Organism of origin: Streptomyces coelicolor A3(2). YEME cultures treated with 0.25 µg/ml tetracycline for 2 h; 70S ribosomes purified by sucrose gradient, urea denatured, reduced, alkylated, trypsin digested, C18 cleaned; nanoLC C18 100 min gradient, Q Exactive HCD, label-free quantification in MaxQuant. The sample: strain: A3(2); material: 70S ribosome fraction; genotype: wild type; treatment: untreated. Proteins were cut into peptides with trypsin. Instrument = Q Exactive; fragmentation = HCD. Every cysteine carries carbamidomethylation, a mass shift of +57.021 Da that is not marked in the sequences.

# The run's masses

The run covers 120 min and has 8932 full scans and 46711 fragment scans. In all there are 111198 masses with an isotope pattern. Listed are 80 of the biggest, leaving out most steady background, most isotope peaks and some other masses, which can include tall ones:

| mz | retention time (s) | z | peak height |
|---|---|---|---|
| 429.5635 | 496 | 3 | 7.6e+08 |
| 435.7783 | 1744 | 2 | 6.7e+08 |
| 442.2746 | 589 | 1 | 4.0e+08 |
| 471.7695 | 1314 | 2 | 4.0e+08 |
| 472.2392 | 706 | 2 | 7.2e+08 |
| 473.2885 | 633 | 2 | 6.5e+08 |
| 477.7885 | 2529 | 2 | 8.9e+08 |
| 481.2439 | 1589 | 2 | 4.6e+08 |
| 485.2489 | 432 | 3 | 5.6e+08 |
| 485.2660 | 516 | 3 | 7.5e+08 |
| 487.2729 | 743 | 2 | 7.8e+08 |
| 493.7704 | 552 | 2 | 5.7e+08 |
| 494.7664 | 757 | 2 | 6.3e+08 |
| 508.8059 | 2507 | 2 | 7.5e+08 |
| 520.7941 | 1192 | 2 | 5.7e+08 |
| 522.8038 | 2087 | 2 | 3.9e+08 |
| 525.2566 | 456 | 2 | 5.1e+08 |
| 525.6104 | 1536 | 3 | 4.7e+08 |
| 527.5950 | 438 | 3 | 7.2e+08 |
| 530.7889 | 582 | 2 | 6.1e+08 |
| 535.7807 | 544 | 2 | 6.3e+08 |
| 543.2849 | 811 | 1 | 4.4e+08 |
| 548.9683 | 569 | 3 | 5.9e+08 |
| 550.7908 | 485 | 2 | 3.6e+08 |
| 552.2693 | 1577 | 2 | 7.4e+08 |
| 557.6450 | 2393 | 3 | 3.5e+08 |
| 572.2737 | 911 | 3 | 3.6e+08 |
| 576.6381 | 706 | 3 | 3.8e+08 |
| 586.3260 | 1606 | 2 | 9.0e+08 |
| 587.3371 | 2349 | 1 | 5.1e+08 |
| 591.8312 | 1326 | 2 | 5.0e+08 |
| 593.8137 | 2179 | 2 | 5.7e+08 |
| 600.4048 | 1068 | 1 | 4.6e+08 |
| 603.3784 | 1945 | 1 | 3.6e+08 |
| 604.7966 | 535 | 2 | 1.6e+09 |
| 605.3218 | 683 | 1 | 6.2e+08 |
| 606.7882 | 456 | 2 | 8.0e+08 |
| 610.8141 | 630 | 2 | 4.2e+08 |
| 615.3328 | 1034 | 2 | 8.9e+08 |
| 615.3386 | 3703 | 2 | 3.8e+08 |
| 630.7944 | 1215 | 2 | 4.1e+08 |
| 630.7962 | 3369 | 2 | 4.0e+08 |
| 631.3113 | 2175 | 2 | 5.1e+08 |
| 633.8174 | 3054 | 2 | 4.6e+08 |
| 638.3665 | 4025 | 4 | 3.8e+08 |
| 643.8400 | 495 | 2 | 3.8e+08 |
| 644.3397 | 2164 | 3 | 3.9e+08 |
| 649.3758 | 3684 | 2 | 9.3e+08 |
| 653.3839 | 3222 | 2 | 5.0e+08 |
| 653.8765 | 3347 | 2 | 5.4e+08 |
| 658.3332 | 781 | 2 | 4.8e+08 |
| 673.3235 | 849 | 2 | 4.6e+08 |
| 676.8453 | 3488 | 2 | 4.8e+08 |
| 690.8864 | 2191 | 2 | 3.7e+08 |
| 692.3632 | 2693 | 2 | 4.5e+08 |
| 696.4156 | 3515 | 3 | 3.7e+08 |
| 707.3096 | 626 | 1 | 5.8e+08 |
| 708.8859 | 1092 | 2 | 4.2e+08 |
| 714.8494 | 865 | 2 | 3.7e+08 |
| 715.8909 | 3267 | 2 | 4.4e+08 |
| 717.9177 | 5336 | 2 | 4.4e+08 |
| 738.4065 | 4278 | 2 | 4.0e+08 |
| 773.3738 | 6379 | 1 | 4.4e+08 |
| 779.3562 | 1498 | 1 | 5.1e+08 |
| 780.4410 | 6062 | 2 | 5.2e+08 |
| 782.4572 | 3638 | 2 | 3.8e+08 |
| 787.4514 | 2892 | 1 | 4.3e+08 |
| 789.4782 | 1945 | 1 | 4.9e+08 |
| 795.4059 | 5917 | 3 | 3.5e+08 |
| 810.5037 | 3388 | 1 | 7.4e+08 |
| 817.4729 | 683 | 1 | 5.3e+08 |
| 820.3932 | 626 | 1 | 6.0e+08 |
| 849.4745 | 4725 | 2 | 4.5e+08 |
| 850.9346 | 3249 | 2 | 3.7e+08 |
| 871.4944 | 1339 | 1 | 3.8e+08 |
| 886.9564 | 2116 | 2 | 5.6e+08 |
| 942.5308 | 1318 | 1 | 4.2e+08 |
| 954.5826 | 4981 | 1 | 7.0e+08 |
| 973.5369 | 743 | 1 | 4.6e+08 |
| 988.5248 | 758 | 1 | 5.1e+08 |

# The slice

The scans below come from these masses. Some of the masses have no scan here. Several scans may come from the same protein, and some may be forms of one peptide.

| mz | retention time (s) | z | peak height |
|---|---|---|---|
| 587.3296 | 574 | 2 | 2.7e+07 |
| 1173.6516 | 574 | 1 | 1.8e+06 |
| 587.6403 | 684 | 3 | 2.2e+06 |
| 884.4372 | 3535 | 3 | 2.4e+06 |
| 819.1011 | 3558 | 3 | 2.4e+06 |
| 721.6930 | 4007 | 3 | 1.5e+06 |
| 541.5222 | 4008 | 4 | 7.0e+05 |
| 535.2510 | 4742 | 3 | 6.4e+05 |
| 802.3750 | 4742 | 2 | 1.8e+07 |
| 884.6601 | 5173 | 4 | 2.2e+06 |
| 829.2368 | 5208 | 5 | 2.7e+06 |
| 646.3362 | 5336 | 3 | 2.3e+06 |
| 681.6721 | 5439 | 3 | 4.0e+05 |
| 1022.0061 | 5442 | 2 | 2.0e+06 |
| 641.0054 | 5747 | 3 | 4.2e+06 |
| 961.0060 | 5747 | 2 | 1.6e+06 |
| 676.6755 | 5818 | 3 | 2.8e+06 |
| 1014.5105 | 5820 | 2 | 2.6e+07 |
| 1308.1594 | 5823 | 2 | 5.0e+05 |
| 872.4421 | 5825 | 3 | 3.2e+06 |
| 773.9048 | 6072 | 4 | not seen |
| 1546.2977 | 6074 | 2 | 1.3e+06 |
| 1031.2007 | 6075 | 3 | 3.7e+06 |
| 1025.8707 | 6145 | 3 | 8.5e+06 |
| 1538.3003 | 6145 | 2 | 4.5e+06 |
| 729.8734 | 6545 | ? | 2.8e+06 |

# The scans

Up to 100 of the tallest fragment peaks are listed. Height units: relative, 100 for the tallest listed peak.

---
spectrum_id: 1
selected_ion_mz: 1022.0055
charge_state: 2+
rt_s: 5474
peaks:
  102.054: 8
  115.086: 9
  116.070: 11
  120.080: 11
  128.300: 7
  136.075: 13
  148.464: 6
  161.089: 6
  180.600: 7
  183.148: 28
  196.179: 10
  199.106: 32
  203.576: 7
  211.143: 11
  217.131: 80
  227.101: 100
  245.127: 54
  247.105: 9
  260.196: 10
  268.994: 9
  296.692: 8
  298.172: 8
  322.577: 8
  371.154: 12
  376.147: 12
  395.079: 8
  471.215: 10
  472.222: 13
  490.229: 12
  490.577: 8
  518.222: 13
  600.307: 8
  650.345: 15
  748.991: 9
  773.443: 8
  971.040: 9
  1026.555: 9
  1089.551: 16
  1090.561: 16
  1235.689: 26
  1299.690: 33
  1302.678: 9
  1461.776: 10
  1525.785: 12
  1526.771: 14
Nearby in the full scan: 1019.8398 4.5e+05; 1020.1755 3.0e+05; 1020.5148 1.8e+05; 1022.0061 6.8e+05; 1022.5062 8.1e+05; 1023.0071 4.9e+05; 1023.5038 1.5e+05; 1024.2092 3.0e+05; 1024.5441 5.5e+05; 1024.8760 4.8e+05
Peak identities:
m/z 260.196: y2 +LK
m/z 1089.551: y9
m/z 1299.690: y11 +PI
m/z 650.345: y11²⁺
m/z 1525.785: y13 +PE
m/z 371.154: b4
m/z 518.222: b5 +F
m/z 1235.689: y11-CH4SO
m/z 490.229: a5
m/z 102.054: Imm-E
m/z 120.080: Imm-F
m/z 136.075: Imm-Y
m/z 1090.561: y9 13C
Assignment: SGEPFPEPISVGYM(ox)YILK - very likely
Protein: DNA-directed RNA polymerase subunit beta (rpoB, Q9L0L0)

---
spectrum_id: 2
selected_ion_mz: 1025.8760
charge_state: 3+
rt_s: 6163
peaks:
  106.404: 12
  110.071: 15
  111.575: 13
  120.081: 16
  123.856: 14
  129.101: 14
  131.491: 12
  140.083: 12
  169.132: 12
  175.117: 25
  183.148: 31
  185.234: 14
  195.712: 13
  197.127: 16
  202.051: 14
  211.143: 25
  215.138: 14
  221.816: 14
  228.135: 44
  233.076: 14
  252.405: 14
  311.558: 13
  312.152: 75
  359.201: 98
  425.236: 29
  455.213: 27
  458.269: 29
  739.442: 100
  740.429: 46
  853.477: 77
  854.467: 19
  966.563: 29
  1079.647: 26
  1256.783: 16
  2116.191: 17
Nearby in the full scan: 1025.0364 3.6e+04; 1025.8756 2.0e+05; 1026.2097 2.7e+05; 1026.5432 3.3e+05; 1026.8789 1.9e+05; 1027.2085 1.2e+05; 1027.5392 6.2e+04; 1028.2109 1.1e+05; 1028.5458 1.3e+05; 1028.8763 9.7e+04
Peak identities:
m/z 175.117: y1 +R
m/z 359.201: y3 +PS
m/z 458.269: y4 +V
m/z 739.442: y7 +PLA
m/z 853.477: y8 +N
m/z 966.563: y9 +L
m/z 1079.647: y10 +I
m/z 228.135: b2 +IN
m/z 169.132: int PV-CO
m/z 183.148: int PI-CO
m/z 197.127: int PV
m/z 211.143: int PI
m/z 312.152: int PVD
m/z 425.236: int PVDI
m/z 455.213: int PIED
m/z 120.081: Imm-F
Assignment: INPIEDMPFLEDGTPVDIILNPLAVPSR - very likely
Protein: DNA-directed RNA polymerase subunit beta (rpoB, Q9L0L0)

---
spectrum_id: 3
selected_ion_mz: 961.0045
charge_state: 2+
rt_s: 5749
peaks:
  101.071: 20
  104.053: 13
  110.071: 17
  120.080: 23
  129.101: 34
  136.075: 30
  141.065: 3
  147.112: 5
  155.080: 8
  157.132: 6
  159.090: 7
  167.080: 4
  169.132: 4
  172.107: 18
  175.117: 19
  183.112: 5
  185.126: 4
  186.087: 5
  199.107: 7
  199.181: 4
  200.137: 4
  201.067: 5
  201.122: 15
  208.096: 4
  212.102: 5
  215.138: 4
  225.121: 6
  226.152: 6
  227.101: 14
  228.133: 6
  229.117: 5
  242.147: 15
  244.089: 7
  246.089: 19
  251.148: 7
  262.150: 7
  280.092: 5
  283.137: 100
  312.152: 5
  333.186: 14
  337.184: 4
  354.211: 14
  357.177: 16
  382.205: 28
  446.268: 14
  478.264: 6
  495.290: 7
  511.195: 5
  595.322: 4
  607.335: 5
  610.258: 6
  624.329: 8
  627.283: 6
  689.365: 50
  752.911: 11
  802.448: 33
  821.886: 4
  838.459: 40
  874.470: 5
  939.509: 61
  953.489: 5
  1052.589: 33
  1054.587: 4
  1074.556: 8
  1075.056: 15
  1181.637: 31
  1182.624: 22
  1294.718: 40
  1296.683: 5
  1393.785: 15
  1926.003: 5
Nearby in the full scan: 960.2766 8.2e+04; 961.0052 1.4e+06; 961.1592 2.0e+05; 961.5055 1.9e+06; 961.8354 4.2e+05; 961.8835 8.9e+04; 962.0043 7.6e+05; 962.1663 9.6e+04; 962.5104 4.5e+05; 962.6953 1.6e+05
Peak identities:
m/z 175.117: y1 +R
m/z 262.150: y2 +S
m/z 333.186: y3 +A
m/z 446.268: y4 +L
m/z 689.365: y6 +GW
m/z 802.448: y7 +L
m/z 939.509: y8 +H
m/z 1052.589: y9 +I
m/z 1181.637: y10 +E
m/z 1294.718: y11 +L
m/z 1393.785: y12 +V
m/z 838.459: y15²⁺ +PGQ
m/z 246.089: b2 +MN
m/z 627.283: b6
m/z 752.911: y13-NH3²⁺
m/z 511.195: b5-NH3
m/z 610.258: b6-NH3
m/z 155.080: int PG
m/z 157.132: int LA-CO
m/z 185.126: int LA
m/z 186.087: int GQ
m/z 200.137: int QV-CO
m/z 212.102: int NP
m/z 228.133: int QV
m/z 251.148: int IH
m/z 283.137: int PGQ
m/z 382.205: int PGQV
m/z 495.290: int PGQVL
m/z 624.329: int PGQVLE
m/z 101.071: Imm-Q
m/z 104.053: Imm-M
m/z 110.071: Imm-H
m/z 159.090: Imm-W
Assignment: MNPGQVLEIHLGWLASR - near certain
Protein: DNA-directed RNA polymerase subunit beta (rpoB, Q9L0L0)

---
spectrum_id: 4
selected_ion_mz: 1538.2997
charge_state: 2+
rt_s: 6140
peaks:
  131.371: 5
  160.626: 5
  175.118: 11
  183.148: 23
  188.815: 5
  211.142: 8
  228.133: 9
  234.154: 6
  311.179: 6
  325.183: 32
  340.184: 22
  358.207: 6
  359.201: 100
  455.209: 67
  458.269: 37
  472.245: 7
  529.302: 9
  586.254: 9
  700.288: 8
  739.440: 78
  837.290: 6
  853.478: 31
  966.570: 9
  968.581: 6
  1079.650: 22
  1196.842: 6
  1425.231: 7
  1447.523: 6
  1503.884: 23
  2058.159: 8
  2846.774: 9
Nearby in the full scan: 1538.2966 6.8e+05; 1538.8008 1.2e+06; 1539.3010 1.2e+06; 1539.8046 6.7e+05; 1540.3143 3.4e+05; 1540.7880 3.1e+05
The same neutral mass as scan 2, in a different charge state and at about the same time. Shared peaks include scan 2's b2, y1, y3, y4, y7, y8, y9 and y10.
Peak identities:
m/z 175.118: y1 +R
m/z 359.201: y3 +PS
m/z 458.269: y4 +V
m/z 529.302: y5 +A
m/z 739.440: y7 +PL
m/z 853.478: y8 +N
m/z 966.570: y9 +L
m/z 1079.650: y10 +I
m/z 1503.884: y14
m/z 228.133: b2 +IN
m/z 325.183: b3 +P
m/z 183.148: int PI-CO
m/z 211.142: int PI
m/z 340.184: int PIE
m/z 358.207: int PFL
m/z 455.209: int PIED
m/z 586.254: int PIEDM
Assignment: INPIEDMPFLEDGTPVDIILNPLAVPSR - very likely
Protein: DNA-directed RNA polymerase subunit beta (rpoB, Q9L0L0)

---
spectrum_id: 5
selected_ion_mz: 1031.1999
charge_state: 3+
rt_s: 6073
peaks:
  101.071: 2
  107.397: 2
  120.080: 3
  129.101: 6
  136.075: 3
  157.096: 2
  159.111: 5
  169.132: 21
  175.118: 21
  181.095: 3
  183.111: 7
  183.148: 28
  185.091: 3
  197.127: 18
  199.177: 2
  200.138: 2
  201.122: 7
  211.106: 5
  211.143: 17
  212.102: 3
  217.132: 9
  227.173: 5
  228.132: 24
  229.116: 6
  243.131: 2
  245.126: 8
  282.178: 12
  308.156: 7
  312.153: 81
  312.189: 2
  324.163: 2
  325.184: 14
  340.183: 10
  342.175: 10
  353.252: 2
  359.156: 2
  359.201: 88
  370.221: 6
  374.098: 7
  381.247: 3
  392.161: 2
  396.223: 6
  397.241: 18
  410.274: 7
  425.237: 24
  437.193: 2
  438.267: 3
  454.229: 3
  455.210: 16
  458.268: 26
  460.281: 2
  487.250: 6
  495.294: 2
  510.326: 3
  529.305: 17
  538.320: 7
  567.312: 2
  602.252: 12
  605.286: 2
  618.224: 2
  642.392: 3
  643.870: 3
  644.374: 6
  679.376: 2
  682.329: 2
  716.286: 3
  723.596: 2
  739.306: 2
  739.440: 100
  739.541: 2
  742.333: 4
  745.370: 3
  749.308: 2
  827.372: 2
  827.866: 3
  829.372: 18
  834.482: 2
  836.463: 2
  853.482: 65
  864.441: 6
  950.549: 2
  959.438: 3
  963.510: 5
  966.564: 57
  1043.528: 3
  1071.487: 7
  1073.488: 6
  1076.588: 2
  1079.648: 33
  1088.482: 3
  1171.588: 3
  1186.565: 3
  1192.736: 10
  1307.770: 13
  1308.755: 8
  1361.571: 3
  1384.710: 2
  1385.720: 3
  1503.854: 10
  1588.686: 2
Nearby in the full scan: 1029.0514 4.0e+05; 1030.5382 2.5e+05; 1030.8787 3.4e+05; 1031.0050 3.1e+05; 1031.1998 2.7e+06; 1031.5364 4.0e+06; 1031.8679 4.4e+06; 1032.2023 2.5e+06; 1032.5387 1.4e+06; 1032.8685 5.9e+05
Relative to scan 2, this peptide measures about 15.97 Da heavier. Recurring here: that scan's b2, y1, y3, y4, y7, y8, y9 and y10.
Peak identities:
m/z 175.118: y1 +R
m/z 359.201: y3 +PS
m/z 458.268: y4 +V
m/z 529.305: y5 +A
m/z 642.392: y6 +L
m/z 739.440: y7 +P
m/z 370.221: y7²⁺
m/z 853.482: y8 +N
m/z 966.564: y9 +L
m/z 1079.648: y10 +I
m/z 1192.736: y11 +I
m/z 228.132: b2 +IN
m/z 325.184: b3 +P
m/z 438.267: b4 +I
m/z 567.312: b5 +E
m/z 682.329: b6 +D
m/z 829.372: b7 +M(ox)
m/z 1073.488: b9 +PF
m/z 1186.565: b10 +L
m/z 245.126: y2-NH3
m/z 342.175: y3-NH3
m/z 836.463: y8-NH3
m/z 211.106: b2-NH3
m/z 308.156: b3-NH3
m/z 200.138: a2
m/z 410.274: a4
m/z 157.096: int PS-CO
m/z 169.132: int PV-CO
m/z 183.148: int PI-CO
m/z 185.091: int PS
m/z 197.127: int PV
m/z 199.177: int II-CO
m/z 201.122: int DI-CO
m/z 211.143: int PI
m/z 212.102: int NP
m/z 227.173: int II
m/z 229.116: int DI
m/z 243.131: int IE
m/z 282.178: int PLA
m/z 312.153: int PVD
m/z 340.183: int PIE
m/z 381.247: int PLAV
m/z 392.161: int M(ox)PF
m/z 396.223: int NPLA
m/z 425.237: int PVDI
m/z 454.229: int NPIE
m/z 455.210: int PIED
m/z 487.250: int PFLE
m/z 538.320: int PVDII
m/z 120.080: Imm-F
Assignment: INPIEDM(ox)PFLEDGTPVDIILNPLAVPSR - near certain
Protein: DNA-directed RNA polymerase subunit beta (rpoB, Q9L0L0)

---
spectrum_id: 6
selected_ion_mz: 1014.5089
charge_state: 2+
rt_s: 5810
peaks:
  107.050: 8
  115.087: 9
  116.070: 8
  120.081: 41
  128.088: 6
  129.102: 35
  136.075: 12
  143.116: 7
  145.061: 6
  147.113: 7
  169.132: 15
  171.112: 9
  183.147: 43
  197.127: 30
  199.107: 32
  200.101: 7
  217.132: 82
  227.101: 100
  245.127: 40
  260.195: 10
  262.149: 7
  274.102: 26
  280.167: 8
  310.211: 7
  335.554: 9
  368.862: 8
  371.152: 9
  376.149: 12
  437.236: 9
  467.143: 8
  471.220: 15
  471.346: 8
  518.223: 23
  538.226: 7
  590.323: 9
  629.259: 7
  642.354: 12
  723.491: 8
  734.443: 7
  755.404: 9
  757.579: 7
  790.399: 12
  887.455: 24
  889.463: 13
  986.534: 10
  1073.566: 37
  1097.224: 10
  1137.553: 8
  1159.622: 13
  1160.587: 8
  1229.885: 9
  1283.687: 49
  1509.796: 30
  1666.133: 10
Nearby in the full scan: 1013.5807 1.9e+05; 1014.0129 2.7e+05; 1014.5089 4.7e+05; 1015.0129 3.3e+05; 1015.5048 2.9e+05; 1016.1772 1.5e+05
Peak identities:
m/z 147.113: y1 +K
m/z 260.195: y2 +L
m/z 887.455: y7
m/z 986.534: y8 +V
m/z 1073.566: y9 +S
m/z 1283.687: y11 +PI
m/z 642.354: y11²⁺
m/z 1509.796: y13 +PE
m/z 755.404: y13²⁺
m/z 145.061: b2 +SG
m/z 274.102: b3 +E
m/z 371.152: b4 +P
m/z 518.223: b5 +F
m/z 129.102: y1-H2O
m/z 437.236: int PEPI
m/z 471.220: int EPFP
m/z 120.081: Imm-F
m/z 136.075: Imm-Y
Assignment: SGEPFPEPISVGYMYILK isolated at M+1 - near certain
Protein: DNA-directed RNA polymerase subunit beta (rpoB, Q9L0L0)

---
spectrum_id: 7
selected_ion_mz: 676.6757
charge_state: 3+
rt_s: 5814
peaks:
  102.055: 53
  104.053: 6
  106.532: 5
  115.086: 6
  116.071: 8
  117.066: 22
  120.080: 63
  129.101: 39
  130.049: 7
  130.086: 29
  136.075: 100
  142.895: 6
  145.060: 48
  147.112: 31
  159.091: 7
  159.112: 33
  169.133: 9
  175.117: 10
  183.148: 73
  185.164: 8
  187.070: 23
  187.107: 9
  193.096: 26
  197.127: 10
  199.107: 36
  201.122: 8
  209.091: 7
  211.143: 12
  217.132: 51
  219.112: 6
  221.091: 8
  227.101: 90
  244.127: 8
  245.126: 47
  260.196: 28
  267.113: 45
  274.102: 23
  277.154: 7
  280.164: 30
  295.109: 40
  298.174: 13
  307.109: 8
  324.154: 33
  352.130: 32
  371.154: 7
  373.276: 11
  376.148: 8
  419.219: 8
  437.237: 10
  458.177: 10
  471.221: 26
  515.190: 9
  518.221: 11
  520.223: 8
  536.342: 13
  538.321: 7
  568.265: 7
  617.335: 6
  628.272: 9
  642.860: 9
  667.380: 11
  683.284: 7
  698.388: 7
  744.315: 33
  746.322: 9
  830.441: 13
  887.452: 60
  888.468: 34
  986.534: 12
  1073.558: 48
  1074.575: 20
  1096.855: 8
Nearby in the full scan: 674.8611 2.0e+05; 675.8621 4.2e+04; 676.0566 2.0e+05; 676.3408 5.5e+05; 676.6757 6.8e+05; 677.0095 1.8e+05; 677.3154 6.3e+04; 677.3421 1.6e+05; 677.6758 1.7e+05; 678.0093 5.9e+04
Peak identities:
m/z 147.112: y1 +K
m/z 260.196: y2 +L
m/z 373.276: y3 +I
m/z 536.342: y4 +Y
m/z 667.380: y5 +M
m/z 830.441: y6 +Y
m/z 887.452: y7 +G
m/z 986.534: y8 +V
m/z 1073.558: y9 +S
m/z 145.060: b2 +SG
m/z 274.102: b3 +E
m/z 371.154: b4 +P
m/z 518.221: b5 +F
m/z 744.315: b7 +PE
m/z 129.101: y1-H2O
m/z 130.086: y1-NH3
m/z 117.066: a2
m/z 244.127: int SVG
m/z 280.164: int PIS-H2O
m/z 298.174: int PIS
m/z 324.154: int PEP
m/z 352.130: int GYM
m/z 437.237: int PEPI
m/z 471.221: int EPFP
m/z 515.190: int GYMY
m/z 102.055: Imm-E
m/z 104.053: Imm-M
m/z 120.080: Imm-F
m/z 136.075: Imm-Y
Assignment: SGEPFPEPISVGYMYILK isolated at M+1 - near certain
Protein: DNA-directed RNA polymerase subunit beta (rpoB, Q9L0L0)

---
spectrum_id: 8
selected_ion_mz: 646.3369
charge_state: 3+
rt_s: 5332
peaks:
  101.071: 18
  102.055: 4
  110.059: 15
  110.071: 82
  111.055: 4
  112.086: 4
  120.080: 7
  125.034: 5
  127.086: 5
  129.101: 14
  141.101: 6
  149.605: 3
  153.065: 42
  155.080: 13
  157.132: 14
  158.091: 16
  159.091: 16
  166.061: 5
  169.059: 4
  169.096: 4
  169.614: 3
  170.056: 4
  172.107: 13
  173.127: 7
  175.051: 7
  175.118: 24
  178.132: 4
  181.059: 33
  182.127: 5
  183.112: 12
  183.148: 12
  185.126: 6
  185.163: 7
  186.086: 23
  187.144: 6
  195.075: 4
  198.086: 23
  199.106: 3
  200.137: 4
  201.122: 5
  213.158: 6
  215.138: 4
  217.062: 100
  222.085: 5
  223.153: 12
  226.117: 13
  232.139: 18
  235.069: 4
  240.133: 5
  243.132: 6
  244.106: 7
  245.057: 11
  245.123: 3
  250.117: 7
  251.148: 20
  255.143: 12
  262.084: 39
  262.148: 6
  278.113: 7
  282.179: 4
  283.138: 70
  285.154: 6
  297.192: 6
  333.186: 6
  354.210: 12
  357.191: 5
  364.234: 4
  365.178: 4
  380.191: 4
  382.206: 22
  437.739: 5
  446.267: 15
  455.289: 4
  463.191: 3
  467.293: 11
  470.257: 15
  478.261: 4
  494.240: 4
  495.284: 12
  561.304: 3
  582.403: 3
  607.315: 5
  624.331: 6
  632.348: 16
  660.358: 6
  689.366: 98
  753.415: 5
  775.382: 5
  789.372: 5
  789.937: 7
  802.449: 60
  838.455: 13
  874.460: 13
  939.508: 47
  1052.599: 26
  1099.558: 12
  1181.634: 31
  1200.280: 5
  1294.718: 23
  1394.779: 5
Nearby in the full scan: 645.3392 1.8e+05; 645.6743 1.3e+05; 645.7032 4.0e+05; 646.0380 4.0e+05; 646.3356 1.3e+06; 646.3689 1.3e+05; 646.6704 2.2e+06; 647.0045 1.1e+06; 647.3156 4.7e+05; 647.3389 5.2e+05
Compared with scan 3, the neutral mass is about 15.99 Da heavier. The peaks in common include scan 3's y4, y6, y7, y8, y9, y10, y11 and y15²⁺. Moved by the same mass: that scan's b2 to 262.084.
Peak identities:
m/z 175.118: y1 +R
m/z 262.148: y2 +S
m/z 333.186: y3 +A
m/z 446.267: y4 +L
m/z 632.348: y5 +W
m/z 689.366: y6 +G
m/z 802.449: y7 +L
m/z 939.508: y8 +H
m/z 470.257: y8²⁺
m/z 1052.599: y9 +I
m/z 1181.634: y10 +E
m/z 1294.718: y11 +L
m/z 789.937: y14²⁺ +GQV
m/z 838.455: y15²⁺ +P
m/z 262.084: b2 +M(ox)N
m/z 158.091: y1-NH3
m/z 245.123: y2-NH3
m/z 198.086: b2-CH4SO
m/z 245.057: b2-NH3
m/z 283.138: int PGQ
m/z 285.154: int GQV
m/z 357.191: int LGW
m/z 364.234: int IHL
m/z 380.191: int EIH
m/z 382.206: int PGQV
m/z 624.331: int PGQVLE
m/z 101.071: Imm-Q
m/z 102.055: Imm-E
m/z 110.071: Imm-H
m/z 112.086: Imm-R-NH3
m/z 159.091: Imm-W
Assignment: M(ox)NPGQVLEIHLGWLASR - near certain
Protein: DNA-directed RNA polymerase subunit beta (rpoB, Q9L0L0)

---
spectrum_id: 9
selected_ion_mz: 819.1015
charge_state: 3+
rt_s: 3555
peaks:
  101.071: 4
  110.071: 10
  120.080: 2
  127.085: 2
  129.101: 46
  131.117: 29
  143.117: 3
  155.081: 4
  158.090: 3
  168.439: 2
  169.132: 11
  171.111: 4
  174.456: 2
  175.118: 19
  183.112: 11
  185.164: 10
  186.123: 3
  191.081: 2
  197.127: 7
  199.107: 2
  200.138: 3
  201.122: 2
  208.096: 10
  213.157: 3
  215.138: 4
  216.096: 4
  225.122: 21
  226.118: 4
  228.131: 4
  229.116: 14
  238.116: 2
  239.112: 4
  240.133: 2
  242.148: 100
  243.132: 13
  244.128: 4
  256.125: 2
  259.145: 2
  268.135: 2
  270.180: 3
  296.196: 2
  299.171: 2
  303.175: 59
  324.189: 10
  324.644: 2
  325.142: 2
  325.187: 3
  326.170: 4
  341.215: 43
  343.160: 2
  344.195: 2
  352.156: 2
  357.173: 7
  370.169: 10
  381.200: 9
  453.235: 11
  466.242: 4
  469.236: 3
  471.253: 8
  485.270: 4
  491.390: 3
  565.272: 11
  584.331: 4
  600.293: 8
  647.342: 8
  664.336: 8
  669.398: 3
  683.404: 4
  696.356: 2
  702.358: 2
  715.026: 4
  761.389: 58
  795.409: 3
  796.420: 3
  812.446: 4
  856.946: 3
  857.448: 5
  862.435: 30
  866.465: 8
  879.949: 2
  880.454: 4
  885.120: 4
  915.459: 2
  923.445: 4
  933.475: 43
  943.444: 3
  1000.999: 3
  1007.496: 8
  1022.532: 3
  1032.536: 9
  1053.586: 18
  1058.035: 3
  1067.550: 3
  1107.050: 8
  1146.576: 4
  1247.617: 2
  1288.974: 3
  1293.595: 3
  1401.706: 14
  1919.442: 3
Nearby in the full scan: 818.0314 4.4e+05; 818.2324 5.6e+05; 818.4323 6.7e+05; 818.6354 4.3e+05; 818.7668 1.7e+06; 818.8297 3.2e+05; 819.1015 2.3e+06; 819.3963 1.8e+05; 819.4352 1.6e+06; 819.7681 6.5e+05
Peak identities:
m/z 175.118: y1 +R
m/z 303.175: y3 +GA
m/z 565.272: y5 +FD
m/z 664.336: y6 +V
m/z 761.389: y7 +P
m/z 381.200: y7²⁺
m/z 862.435: y8 +T
m/z 933.475: y9 +A
m/z 1032.536: y10 +V
m/z 1146.576: y11 +N
m/z 1401.706: y14 +PGT
m/z 1000.999: y20²⁺
m/z 242.148: b2 +LQ
m/z 341.215: b3 +V
m/z 1053.586: b10
m/z 158.090: y1-NH3
m/z 915.459: y9-H2O
m/z 225.122: b2-NH3
m/z 324.189: b3-NH3
m/z 1067.550: b21-H2O²⁺
m/z 127.085: int PG-CO
m/z 143.117: int IG-CO
m/z 155.081: int PG
m/z 169.132: int PV-CO
m/z 171.111: int IG
m/z 185.164: int VI-CO
m/z 197.127: int PV
m/z 199.107: int TP
m/z 200.138: int QV-CO
m/z 201.122: int VE-CO
m/z 213.157: int VI
m/z 216.096: int TN
m/z 228.131: int QV
m/z 229.116: int VE
m/z 238.116: int PGT-H2O
m/z 244.128: int DK
m/z 256.125: int PGT
m/z 270.180: int VIG
m/z 326.170: int VEP
m/z 344.195: int PVF
m/z 357.173: int IGAD
m/z 370.169: int PGTN
m/z 469.236: int PGTNV
m/z 101.071: Imm-Q
m/z 120.080: Imm-F
Assignment: LQVIGADKVEPGTNVATPVFDGAR isolated at M+1 - near certain
Protein: DNA-directed RNA polymerase subunit beta (rpoB, Q9L0L0)

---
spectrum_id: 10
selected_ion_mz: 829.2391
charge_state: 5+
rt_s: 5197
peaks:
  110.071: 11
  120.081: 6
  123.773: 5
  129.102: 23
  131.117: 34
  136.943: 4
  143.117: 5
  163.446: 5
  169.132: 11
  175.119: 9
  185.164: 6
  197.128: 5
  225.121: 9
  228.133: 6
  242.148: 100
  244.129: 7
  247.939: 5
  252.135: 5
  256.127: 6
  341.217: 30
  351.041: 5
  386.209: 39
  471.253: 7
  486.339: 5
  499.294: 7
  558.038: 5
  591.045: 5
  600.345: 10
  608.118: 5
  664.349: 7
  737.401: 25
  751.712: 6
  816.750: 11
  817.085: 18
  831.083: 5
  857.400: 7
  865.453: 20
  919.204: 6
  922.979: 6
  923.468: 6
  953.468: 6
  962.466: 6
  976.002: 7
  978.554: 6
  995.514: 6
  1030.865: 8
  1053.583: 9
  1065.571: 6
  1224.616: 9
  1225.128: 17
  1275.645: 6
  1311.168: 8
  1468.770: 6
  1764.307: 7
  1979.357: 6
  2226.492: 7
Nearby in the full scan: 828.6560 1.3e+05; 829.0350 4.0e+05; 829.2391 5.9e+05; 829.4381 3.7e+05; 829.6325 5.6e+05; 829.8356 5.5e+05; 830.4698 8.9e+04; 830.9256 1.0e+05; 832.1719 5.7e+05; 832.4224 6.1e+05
Peak identities:
m/z 175.119: y1 +R
m/z 386.209: y3 +PN
m/z 499.294: y4 +I
m/z 600.345: y5 +T
m/z 737.401: y6 +H
m/z 865.453: y7 +Q
m/z 978.554: y8 +L
m/z 995.514: y18²⁺
m/z 1224.616: y22²⁺
m/z 816.750: y22³⁺
m/z 242.148: b2 +LQ
m/z 341.217: b3 +V
m/z 1053.583: b10
m/z 922.979: y16-NH3²⁺
m/z 225.121: b2-NH3
m/z 169.132: int PV-CO
m/z 197.128: int PV
m/z 228.133: int QV
m/z 244.129: int DK
m/z 256.127: int PGT
m/z 110.071: Imm-H
m/z 120.081: Imm-F
m/z 817.085: y22³⁺ 13C
m/z 1225.128: y22²⁺ 13C
Assignment: LQVIGADKVEPGTNVATPVFDGAREDELAGLLQHTIPNR isolated at M+1 - very likely
Protein: DNA-directed RNA polymerase subunit beta (rpoB, Q9L0L0)

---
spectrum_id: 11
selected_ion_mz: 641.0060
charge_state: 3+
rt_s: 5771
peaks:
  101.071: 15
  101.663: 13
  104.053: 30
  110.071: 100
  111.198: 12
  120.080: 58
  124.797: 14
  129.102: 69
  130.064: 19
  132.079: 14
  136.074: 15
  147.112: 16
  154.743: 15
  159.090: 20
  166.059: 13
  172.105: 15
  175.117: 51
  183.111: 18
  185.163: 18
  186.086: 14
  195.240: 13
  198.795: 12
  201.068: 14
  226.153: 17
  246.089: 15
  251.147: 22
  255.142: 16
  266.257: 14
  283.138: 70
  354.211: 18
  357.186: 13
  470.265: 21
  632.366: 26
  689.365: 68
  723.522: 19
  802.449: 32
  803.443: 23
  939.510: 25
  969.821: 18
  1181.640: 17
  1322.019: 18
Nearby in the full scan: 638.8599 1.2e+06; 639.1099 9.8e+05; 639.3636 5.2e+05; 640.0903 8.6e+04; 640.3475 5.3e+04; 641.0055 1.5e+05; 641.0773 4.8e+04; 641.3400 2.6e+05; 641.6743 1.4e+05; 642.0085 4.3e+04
The same neutral mass as scan 3, in a different charge state and at about the same time. The peaks in common include scan 3's b2, y1, y6, y7, y8 and y10.
Peak identities:
m/z 175.117: y1 +R
m/z 689.365: y6
m/z 802.449: y7 +L
m/z 939.510: y8 +H
m/z 470.265: y8²⁺
m/z 1181.640: y10 +EI
m/z 246.089: b2 +MN
m/z 283.138: int PGQ
m/z 101.071: Imm-Q
m/z 104.053: Imm-M
m/z 110.071: Imm-H
m/z 159.090: Imm-W
Assignment: MNPGQVLEIHLGWLASR - very likely
Protein: DNA-directed RNA polymerase subunit beta (rpoB, Q9L0L0)

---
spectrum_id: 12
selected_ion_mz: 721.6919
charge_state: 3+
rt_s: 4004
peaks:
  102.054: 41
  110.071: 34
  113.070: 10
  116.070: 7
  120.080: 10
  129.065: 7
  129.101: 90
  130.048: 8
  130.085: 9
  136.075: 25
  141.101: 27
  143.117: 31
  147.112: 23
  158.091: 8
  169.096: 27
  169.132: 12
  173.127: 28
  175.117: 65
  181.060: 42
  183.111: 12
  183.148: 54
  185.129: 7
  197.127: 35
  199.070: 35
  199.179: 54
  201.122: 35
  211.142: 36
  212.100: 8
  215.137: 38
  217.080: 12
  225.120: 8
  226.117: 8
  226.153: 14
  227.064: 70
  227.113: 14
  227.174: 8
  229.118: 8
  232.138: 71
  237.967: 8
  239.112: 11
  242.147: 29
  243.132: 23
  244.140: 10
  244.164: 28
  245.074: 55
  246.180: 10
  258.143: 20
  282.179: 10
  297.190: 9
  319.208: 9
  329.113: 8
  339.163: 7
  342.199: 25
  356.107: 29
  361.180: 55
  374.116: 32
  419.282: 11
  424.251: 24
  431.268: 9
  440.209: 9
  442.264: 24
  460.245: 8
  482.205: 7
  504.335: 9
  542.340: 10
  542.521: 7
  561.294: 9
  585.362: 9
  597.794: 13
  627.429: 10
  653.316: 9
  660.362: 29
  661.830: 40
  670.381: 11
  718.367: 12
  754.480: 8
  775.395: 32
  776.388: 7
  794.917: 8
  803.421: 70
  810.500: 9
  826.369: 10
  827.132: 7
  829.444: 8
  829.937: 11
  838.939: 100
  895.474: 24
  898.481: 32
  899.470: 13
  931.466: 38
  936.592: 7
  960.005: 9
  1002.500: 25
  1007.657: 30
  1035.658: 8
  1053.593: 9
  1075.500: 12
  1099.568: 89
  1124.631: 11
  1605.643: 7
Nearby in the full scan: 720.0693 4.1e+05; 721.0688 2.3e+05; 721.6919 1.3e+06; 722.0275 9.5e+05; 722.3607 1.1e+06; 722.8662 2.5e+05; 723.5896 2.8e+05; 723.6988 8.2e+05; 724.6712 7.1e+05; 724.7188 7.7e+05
Peak identities:
m/z 175.117: y1 +R
m/z 361.180: y3 +GE
m/z 597.794: y10²⁺
m/z 661.830: y11²⁺ +Q
m/z 718.367: y12²⁺ +L
m/z 803.421: y14²⁺ +GL
m/z 838.939: y15²⁺ +A
m/z 895.474: y16²⁺ +L
m/z 960.005: y17²⁺ +E
m/z 245.074: b2 +ED
m/z 374.116: b3 +E
m/z 158.091: y1-NH3
m/z 826.369: y7-NH3
m/z 653.316: y11-NH3²⁺
m/z 829.937: y15-H2O²⁺
m/z 227.064: b2-H2O
m/z 356.107: b3-H2O
m/z 102.054: a1
m/z 217.080: a2
m/z 242.147: int LAG
m/z 110.071: Imm-H
Assignment: EDELAGLLQHTIPNRDGER - near certain
Protein: DNA-directed RNA polymerase subunit beta (rpoB, Q9L0L0)

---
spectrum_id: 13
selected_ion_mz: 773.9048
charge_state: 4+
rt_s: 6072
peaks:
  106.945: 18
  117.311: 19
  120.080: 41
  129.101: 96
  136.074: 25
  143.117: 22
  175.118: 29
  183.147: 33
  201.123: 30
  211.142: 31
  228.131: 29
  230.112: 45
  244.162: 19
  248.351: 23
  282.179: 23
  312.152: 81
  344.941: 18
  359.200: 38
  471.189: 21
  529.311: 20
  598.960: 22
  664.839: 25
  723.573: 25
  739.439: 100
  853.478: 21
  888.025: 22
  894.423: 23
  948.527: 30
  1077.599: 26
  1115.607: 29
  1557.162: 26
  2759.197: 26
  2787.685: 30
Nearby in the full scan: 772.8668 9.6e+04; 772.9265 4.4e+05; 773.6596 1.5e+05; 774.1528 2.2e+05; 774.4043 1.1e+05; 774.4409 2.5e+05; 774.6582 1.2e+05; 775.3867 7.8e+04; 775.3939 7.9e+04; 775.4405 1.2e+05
Peak identities:
m/z 175.118: y1 +R
m/z 359.200: y3 +PS
m/z 529.311: y5 +AV
m/z 739.439: y7 +PL
m/z 853.478: y8 +N
m/z 228.131: b2 +IN
m/z 282.179: int PLA
m/z 312.152: int PVD
m/z 120.080: Imm-F
Assignment: INPIEDM(ox)PFLEDGTPVDIILNPLAVPSR isolated at M+1 - toss-up
Protein: DNA-directed RNA polymerase subunit beta (rpoB, Q9L0L0), if the peptide is right

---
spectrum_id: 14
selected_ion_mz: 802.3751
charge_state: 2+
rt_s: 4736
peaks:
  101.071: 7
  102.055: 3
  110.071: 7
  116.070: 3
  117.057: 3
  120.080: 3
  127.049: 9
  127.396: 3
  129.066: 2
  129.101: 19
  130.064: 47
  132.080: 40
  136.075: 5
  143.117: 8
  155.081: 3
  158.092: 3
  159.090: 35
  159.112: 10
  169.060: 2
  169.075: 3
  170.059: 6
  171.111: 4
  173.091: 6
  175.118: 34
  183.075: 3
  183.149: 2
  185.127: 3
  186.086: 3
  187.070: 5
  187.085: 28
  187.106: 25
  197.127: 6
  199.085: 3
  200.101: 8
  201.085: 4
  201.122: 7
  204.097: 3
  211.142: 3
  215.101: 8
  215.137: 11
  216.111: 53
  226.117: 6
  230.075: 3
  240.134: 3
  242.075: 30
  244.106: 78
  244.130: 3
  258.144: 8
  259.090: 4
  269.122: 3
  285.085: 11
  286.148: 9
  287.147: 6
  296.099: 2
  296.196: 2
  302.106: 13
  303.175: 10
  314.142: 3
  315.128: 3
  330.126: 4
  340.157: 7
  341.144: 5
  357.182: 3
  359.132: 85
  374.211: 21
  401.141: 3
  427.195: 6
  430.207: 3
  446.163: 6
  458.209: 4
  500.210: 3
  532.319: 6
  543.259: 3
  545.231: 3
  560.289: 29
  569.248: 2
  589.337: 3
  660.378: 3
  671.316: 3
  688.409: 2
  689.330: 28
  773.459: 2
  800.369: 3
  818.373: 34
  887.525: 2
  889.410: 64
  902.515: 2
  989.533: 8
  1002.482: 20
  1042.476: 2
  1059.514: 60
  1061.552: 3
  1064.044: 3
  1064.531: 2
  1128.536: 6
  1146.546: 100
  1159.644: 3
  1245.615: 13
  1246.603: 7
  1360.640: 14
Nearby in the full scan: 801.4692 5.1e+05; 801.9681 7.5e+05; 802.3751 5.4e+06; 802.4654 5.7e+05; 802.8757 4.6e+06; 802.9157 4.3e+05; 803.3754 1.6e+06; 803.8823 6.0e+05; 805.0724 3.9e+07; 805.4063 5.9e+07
Peak identities:
m/z 175.118: y1 +R
m/z 303.175: y2 +Q
m/z 374.211: y3 +A
m/z 560.289: y4 +W
m/z 689.330: y5 +E
m/z 818.373: y6 +E
m/z 889.410: y7 +A
m/z 1059.514: y9 +GL
m/z 1146.546: y10 +S
m/z 1245.615: y11 +V
m/z 1360.640: y12 +D
m/z 244.106: b2 +GW
m/z 359.132: b3 +D
m/z 545.231: b5 +VS
m/z 158.092: y1-NH3
m/z 286.148: y2-NH3
m/z 357.182: y3-NH3
m/z 543.259: y4-NH3
m/z 671.316: y5-H2O
m/z 800.369: y6-H2O
m/z 1128.536: y10-H2O
m/z 216.111: a2
m/z 143.117: int GL-CO
m/z 159.112: int VS-CO
m/z 171.111: int GL
m/z 173.091: int AE-CO
m/z 183.075: int AE-H2O
m/z 185.127: int LA
m/z 187.106: int VS
m/z 200.101: int AQ
m/z 201.085: int AE
m/z 215.101: int DV
m/z 240.134: int SGL-H2O
m/z 258.144: int SGL
m/z 259.090: int EE
m/z 330.126: int AEE
m/z 101.071: Imm-Q
m/z 102.055: Imm-E
m/z 159.090: Imm-W
Assignment: GWDVSGLAEEWAQR - near certain
Protein: DNA-directed RNA polymerase subunit beta (rpoB, Q9L0L0)

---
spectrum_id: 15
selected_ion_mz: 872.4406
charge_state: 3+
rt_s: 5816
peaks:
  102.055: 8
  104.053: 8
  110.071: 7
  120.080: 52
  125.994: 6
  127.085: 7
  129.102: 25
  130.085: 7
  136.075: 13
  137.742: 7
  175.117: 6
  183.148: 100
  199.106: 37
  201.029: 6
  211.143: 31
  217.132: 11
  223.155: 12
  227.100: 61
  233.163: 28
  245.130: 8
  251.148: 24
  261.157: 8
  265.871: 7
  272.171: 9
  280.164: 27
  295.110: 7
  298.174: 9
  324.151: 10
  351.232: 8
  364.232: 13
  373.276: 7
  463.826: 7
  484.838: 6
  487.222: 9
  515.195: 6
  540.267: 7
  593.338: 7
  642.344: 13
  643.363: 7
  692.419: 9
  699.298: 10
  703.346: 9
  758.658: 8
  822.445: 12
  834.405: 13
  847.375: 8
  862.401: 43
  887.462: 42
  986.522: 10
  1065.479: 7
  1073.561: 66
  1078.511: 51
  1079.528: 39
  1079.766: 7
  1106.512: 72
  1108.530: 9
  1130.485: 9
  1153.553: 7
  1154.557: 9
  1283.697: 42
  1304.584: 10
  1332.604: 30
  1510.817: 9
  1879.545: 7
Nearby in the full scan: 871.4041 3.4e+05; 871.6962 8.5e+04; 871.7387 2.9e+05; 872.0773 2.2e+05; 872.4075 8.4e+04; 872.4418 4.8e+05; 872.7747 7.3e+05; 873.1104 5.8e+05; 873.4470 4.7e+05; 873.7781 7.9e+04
Peak identities:
m/z 373.276: y3 +ILK
m/z 887.462: y7
m/z 986.522: y8 +V
m/z 1073.561: y9 +S
m/z 1283.697: y11 +PI
m/z 642.344: y11²⁺
m/z 261.157: b2 +LF
m/z 862.401: b8
m/z 1106.512: b10 +PF
m/z 1332.604: b12 +PE
m/z 129.102: y1-H2O
m/z 130.085: y1-NH3
m/z 233.163: a2
m/z 834.405: a8
m/z 280.164: int PIS-H2O
m/z 298.174: int PIS
m/z 324.151: int PEP
m/z 102.055: Imm-E
m/z 104.053: Imm-M
m/z 120.080: Imm-F
m/z 136.075: Imm-Y
Assignment: LFDGRSGEPFPEPISVGYMYILK - very likely
Protein: DNA-directed RNA polymerase subunit beta (rpoB, Q9L0L0)

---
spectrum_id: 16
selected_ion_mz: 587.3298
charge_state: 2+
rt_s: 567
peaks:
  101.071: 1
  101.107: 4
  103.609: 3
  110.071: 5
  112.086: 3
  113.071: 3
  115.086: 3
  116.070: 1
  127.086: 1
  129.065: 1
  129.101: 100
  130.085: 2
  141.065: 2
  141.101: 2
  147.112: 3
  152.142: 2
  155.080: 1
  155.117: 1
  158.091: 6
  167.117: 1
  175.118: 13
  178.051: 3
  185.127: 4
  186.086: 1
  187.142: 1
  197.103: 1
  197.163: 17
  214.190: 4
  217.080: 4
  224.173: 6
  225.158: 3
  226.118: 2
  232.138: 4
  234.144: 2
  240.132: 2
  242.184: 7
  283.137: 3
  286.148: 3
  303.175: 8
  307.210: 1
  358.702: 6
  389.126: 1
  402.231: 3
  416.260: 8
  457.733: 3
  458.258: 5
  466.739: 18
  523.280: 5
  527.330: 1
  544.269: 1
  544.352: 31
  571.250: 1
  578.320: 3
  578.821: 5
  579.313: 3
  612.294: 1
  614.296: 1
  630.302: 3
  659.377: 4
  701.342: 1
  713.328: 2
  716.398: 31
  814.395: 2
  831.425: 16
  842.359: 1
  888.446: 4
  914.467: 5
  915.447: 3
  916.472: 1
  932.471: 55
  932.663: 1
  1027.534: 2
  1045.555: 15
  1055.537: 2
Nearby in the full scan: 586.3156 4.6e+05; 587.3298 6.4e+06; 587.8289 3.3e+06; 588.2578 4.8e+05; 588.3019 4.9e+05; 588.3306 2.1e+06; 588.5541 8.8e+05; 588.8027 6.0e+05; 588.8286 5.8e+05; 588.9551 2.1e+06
Peak identities:
m/z 175.118: y1 +R
m/z 232.138: y2 +G
m/z 303.175: y3 +A
m/z 416.260: y4 +L
m/z 544.352: y5 +K
m/z 659.377: y6 +D
m/z 716.398: y7 +G
m/z 358.702: y7²⁺
m/z 831.425: y8 +D
m/z 932.471: y9 +T
m/z 466.739: y9²⁺
m/z 1045.555: y10 +I
m/z 523.280: y10²⁺
m/z 242.184: b2 +KI
m/z 458.258: b4 +TD
m/z 630.302: b6 +GD
m/z 158.091: y1-NH3
m/z 286.148: y3-NH3
m/z 527.330: y5-NH3
m/z 814.395: y8-NH3
m/z 914.467: y9-H2O
m/z 915.447: y9-NH3
m/z 457.733: y9-H2O²⁺
m/z 224.173: b2-H2O
m/z 225.158: b2-NH3
m/z 612.294: b6-H2O
m/z 101.107: a1
m/z 214.190: a2
m/z 578.320: precursor-H2O²⁺
m/z 101.071: int AG-CO
m/z 129.065: int AG
m/z 185.127: int LA
m/z 217.080: int TD
m/z 389.126: int TDGD
m/z 112.086: Imm-R-NH3
Assignment: KITDGDKLAGR - near certain
Protein: DNA-directed RNA polymerase subunit beta (rpoB, Q9L0L0)

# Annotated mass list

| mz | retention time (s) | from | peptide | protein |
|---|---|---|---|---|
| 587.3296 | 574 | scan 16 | KITDGDKLAGR | rpoB |
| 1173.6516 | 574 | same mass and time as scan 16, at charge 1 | KITDGDKLAGR | rpoB |
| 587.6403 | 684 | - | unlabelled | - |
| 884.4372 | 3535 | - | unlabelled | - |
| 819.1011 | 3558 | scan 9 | LQVIGADKVEPGTNVATPVFDGAR isolated at M+1 | rpoB |
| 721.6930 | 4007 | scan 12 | EDELAGLLQHTIPNRDGER | rpoB |
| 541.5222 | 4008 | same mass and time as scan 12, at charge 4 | EDELAGLLQHTIPNRDGER | rpoB |
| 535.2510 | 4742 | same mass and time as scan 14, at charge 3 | GWDVSGLAEEWAQR | rpoB |
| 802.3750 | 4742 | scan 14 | GWDVSGLAEEWAQR | rpoB |
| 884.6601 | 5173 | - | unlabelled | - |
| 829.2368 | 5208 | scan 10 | LQVIGADKVEPGTNVATPVFDGAREDELAGLLQHTIPNR isolated at M+1 | rpoB |
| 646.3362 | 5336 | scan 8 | M(ox)NPGQVLEIHLGWLASR | rpoB |
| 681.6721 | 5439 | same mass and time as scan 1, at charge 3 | SGEPFPEPISVGYM(ox)YILK | rpoB |
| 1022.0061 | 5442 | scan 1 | SGEPFPEPISVGYM(ox)YILK | rpoB |
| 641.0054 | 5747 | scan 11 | MNPGQVLEIHLGWLASR | rpoB |
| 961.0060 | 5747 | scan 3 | MNPGQVLEIHLGWLASR | rpoB |
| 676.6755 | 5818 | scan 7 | SGEPFPEPISVGYMYILK isolated at M+1 | rpoB |
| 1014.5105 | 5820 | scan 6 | SGEPFPEPISVGYMYILK isolated at M+1 | rpoB |
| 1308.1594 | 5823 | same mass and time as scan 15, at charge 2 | LFDGRSGEPFPEPISVGYMYILK | rpoB |
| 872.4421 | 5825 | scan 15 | LFDGRSGEPFPEPISVGYMYILK | rpoB |
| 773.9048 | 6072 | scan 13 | INPIEDM(ox)PFLEDGTPVDIILNPLAVPSR isolated at M+1 (uncertain) | rpoB, if the peptide is right |
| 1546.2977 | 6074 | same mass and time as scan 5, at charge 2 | INPIEDM(ox)PFLEDGTPVDIILNPLAVPSR | rpoB |
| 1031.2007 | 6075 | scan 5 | INPIEDM(ox)PFLEDGTPVDIILNPLAVPSR | rpoB |
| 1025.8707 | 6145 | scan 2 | INPIEDMPFLEDGTPVDIILNPLAVPSR | rpoB |
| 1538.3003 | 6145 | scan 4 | INPIEDMPFLEDGTPVDIILNPLAVPSR | rpoB |
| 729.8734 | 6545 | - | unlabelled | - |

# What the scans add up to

- Scans 1, 2, 3, 4, 5, 6, 7, 8, 9, 10, 11, 12, 14, 15 and 16: 9 peptides of DNA-directed RNA polymerase subunit beta (rpoB, Q9L0L0). These scans cover residues 864-874, 884-985 and 995-1017 of its 1161 residues. Scan 13 may belong here too.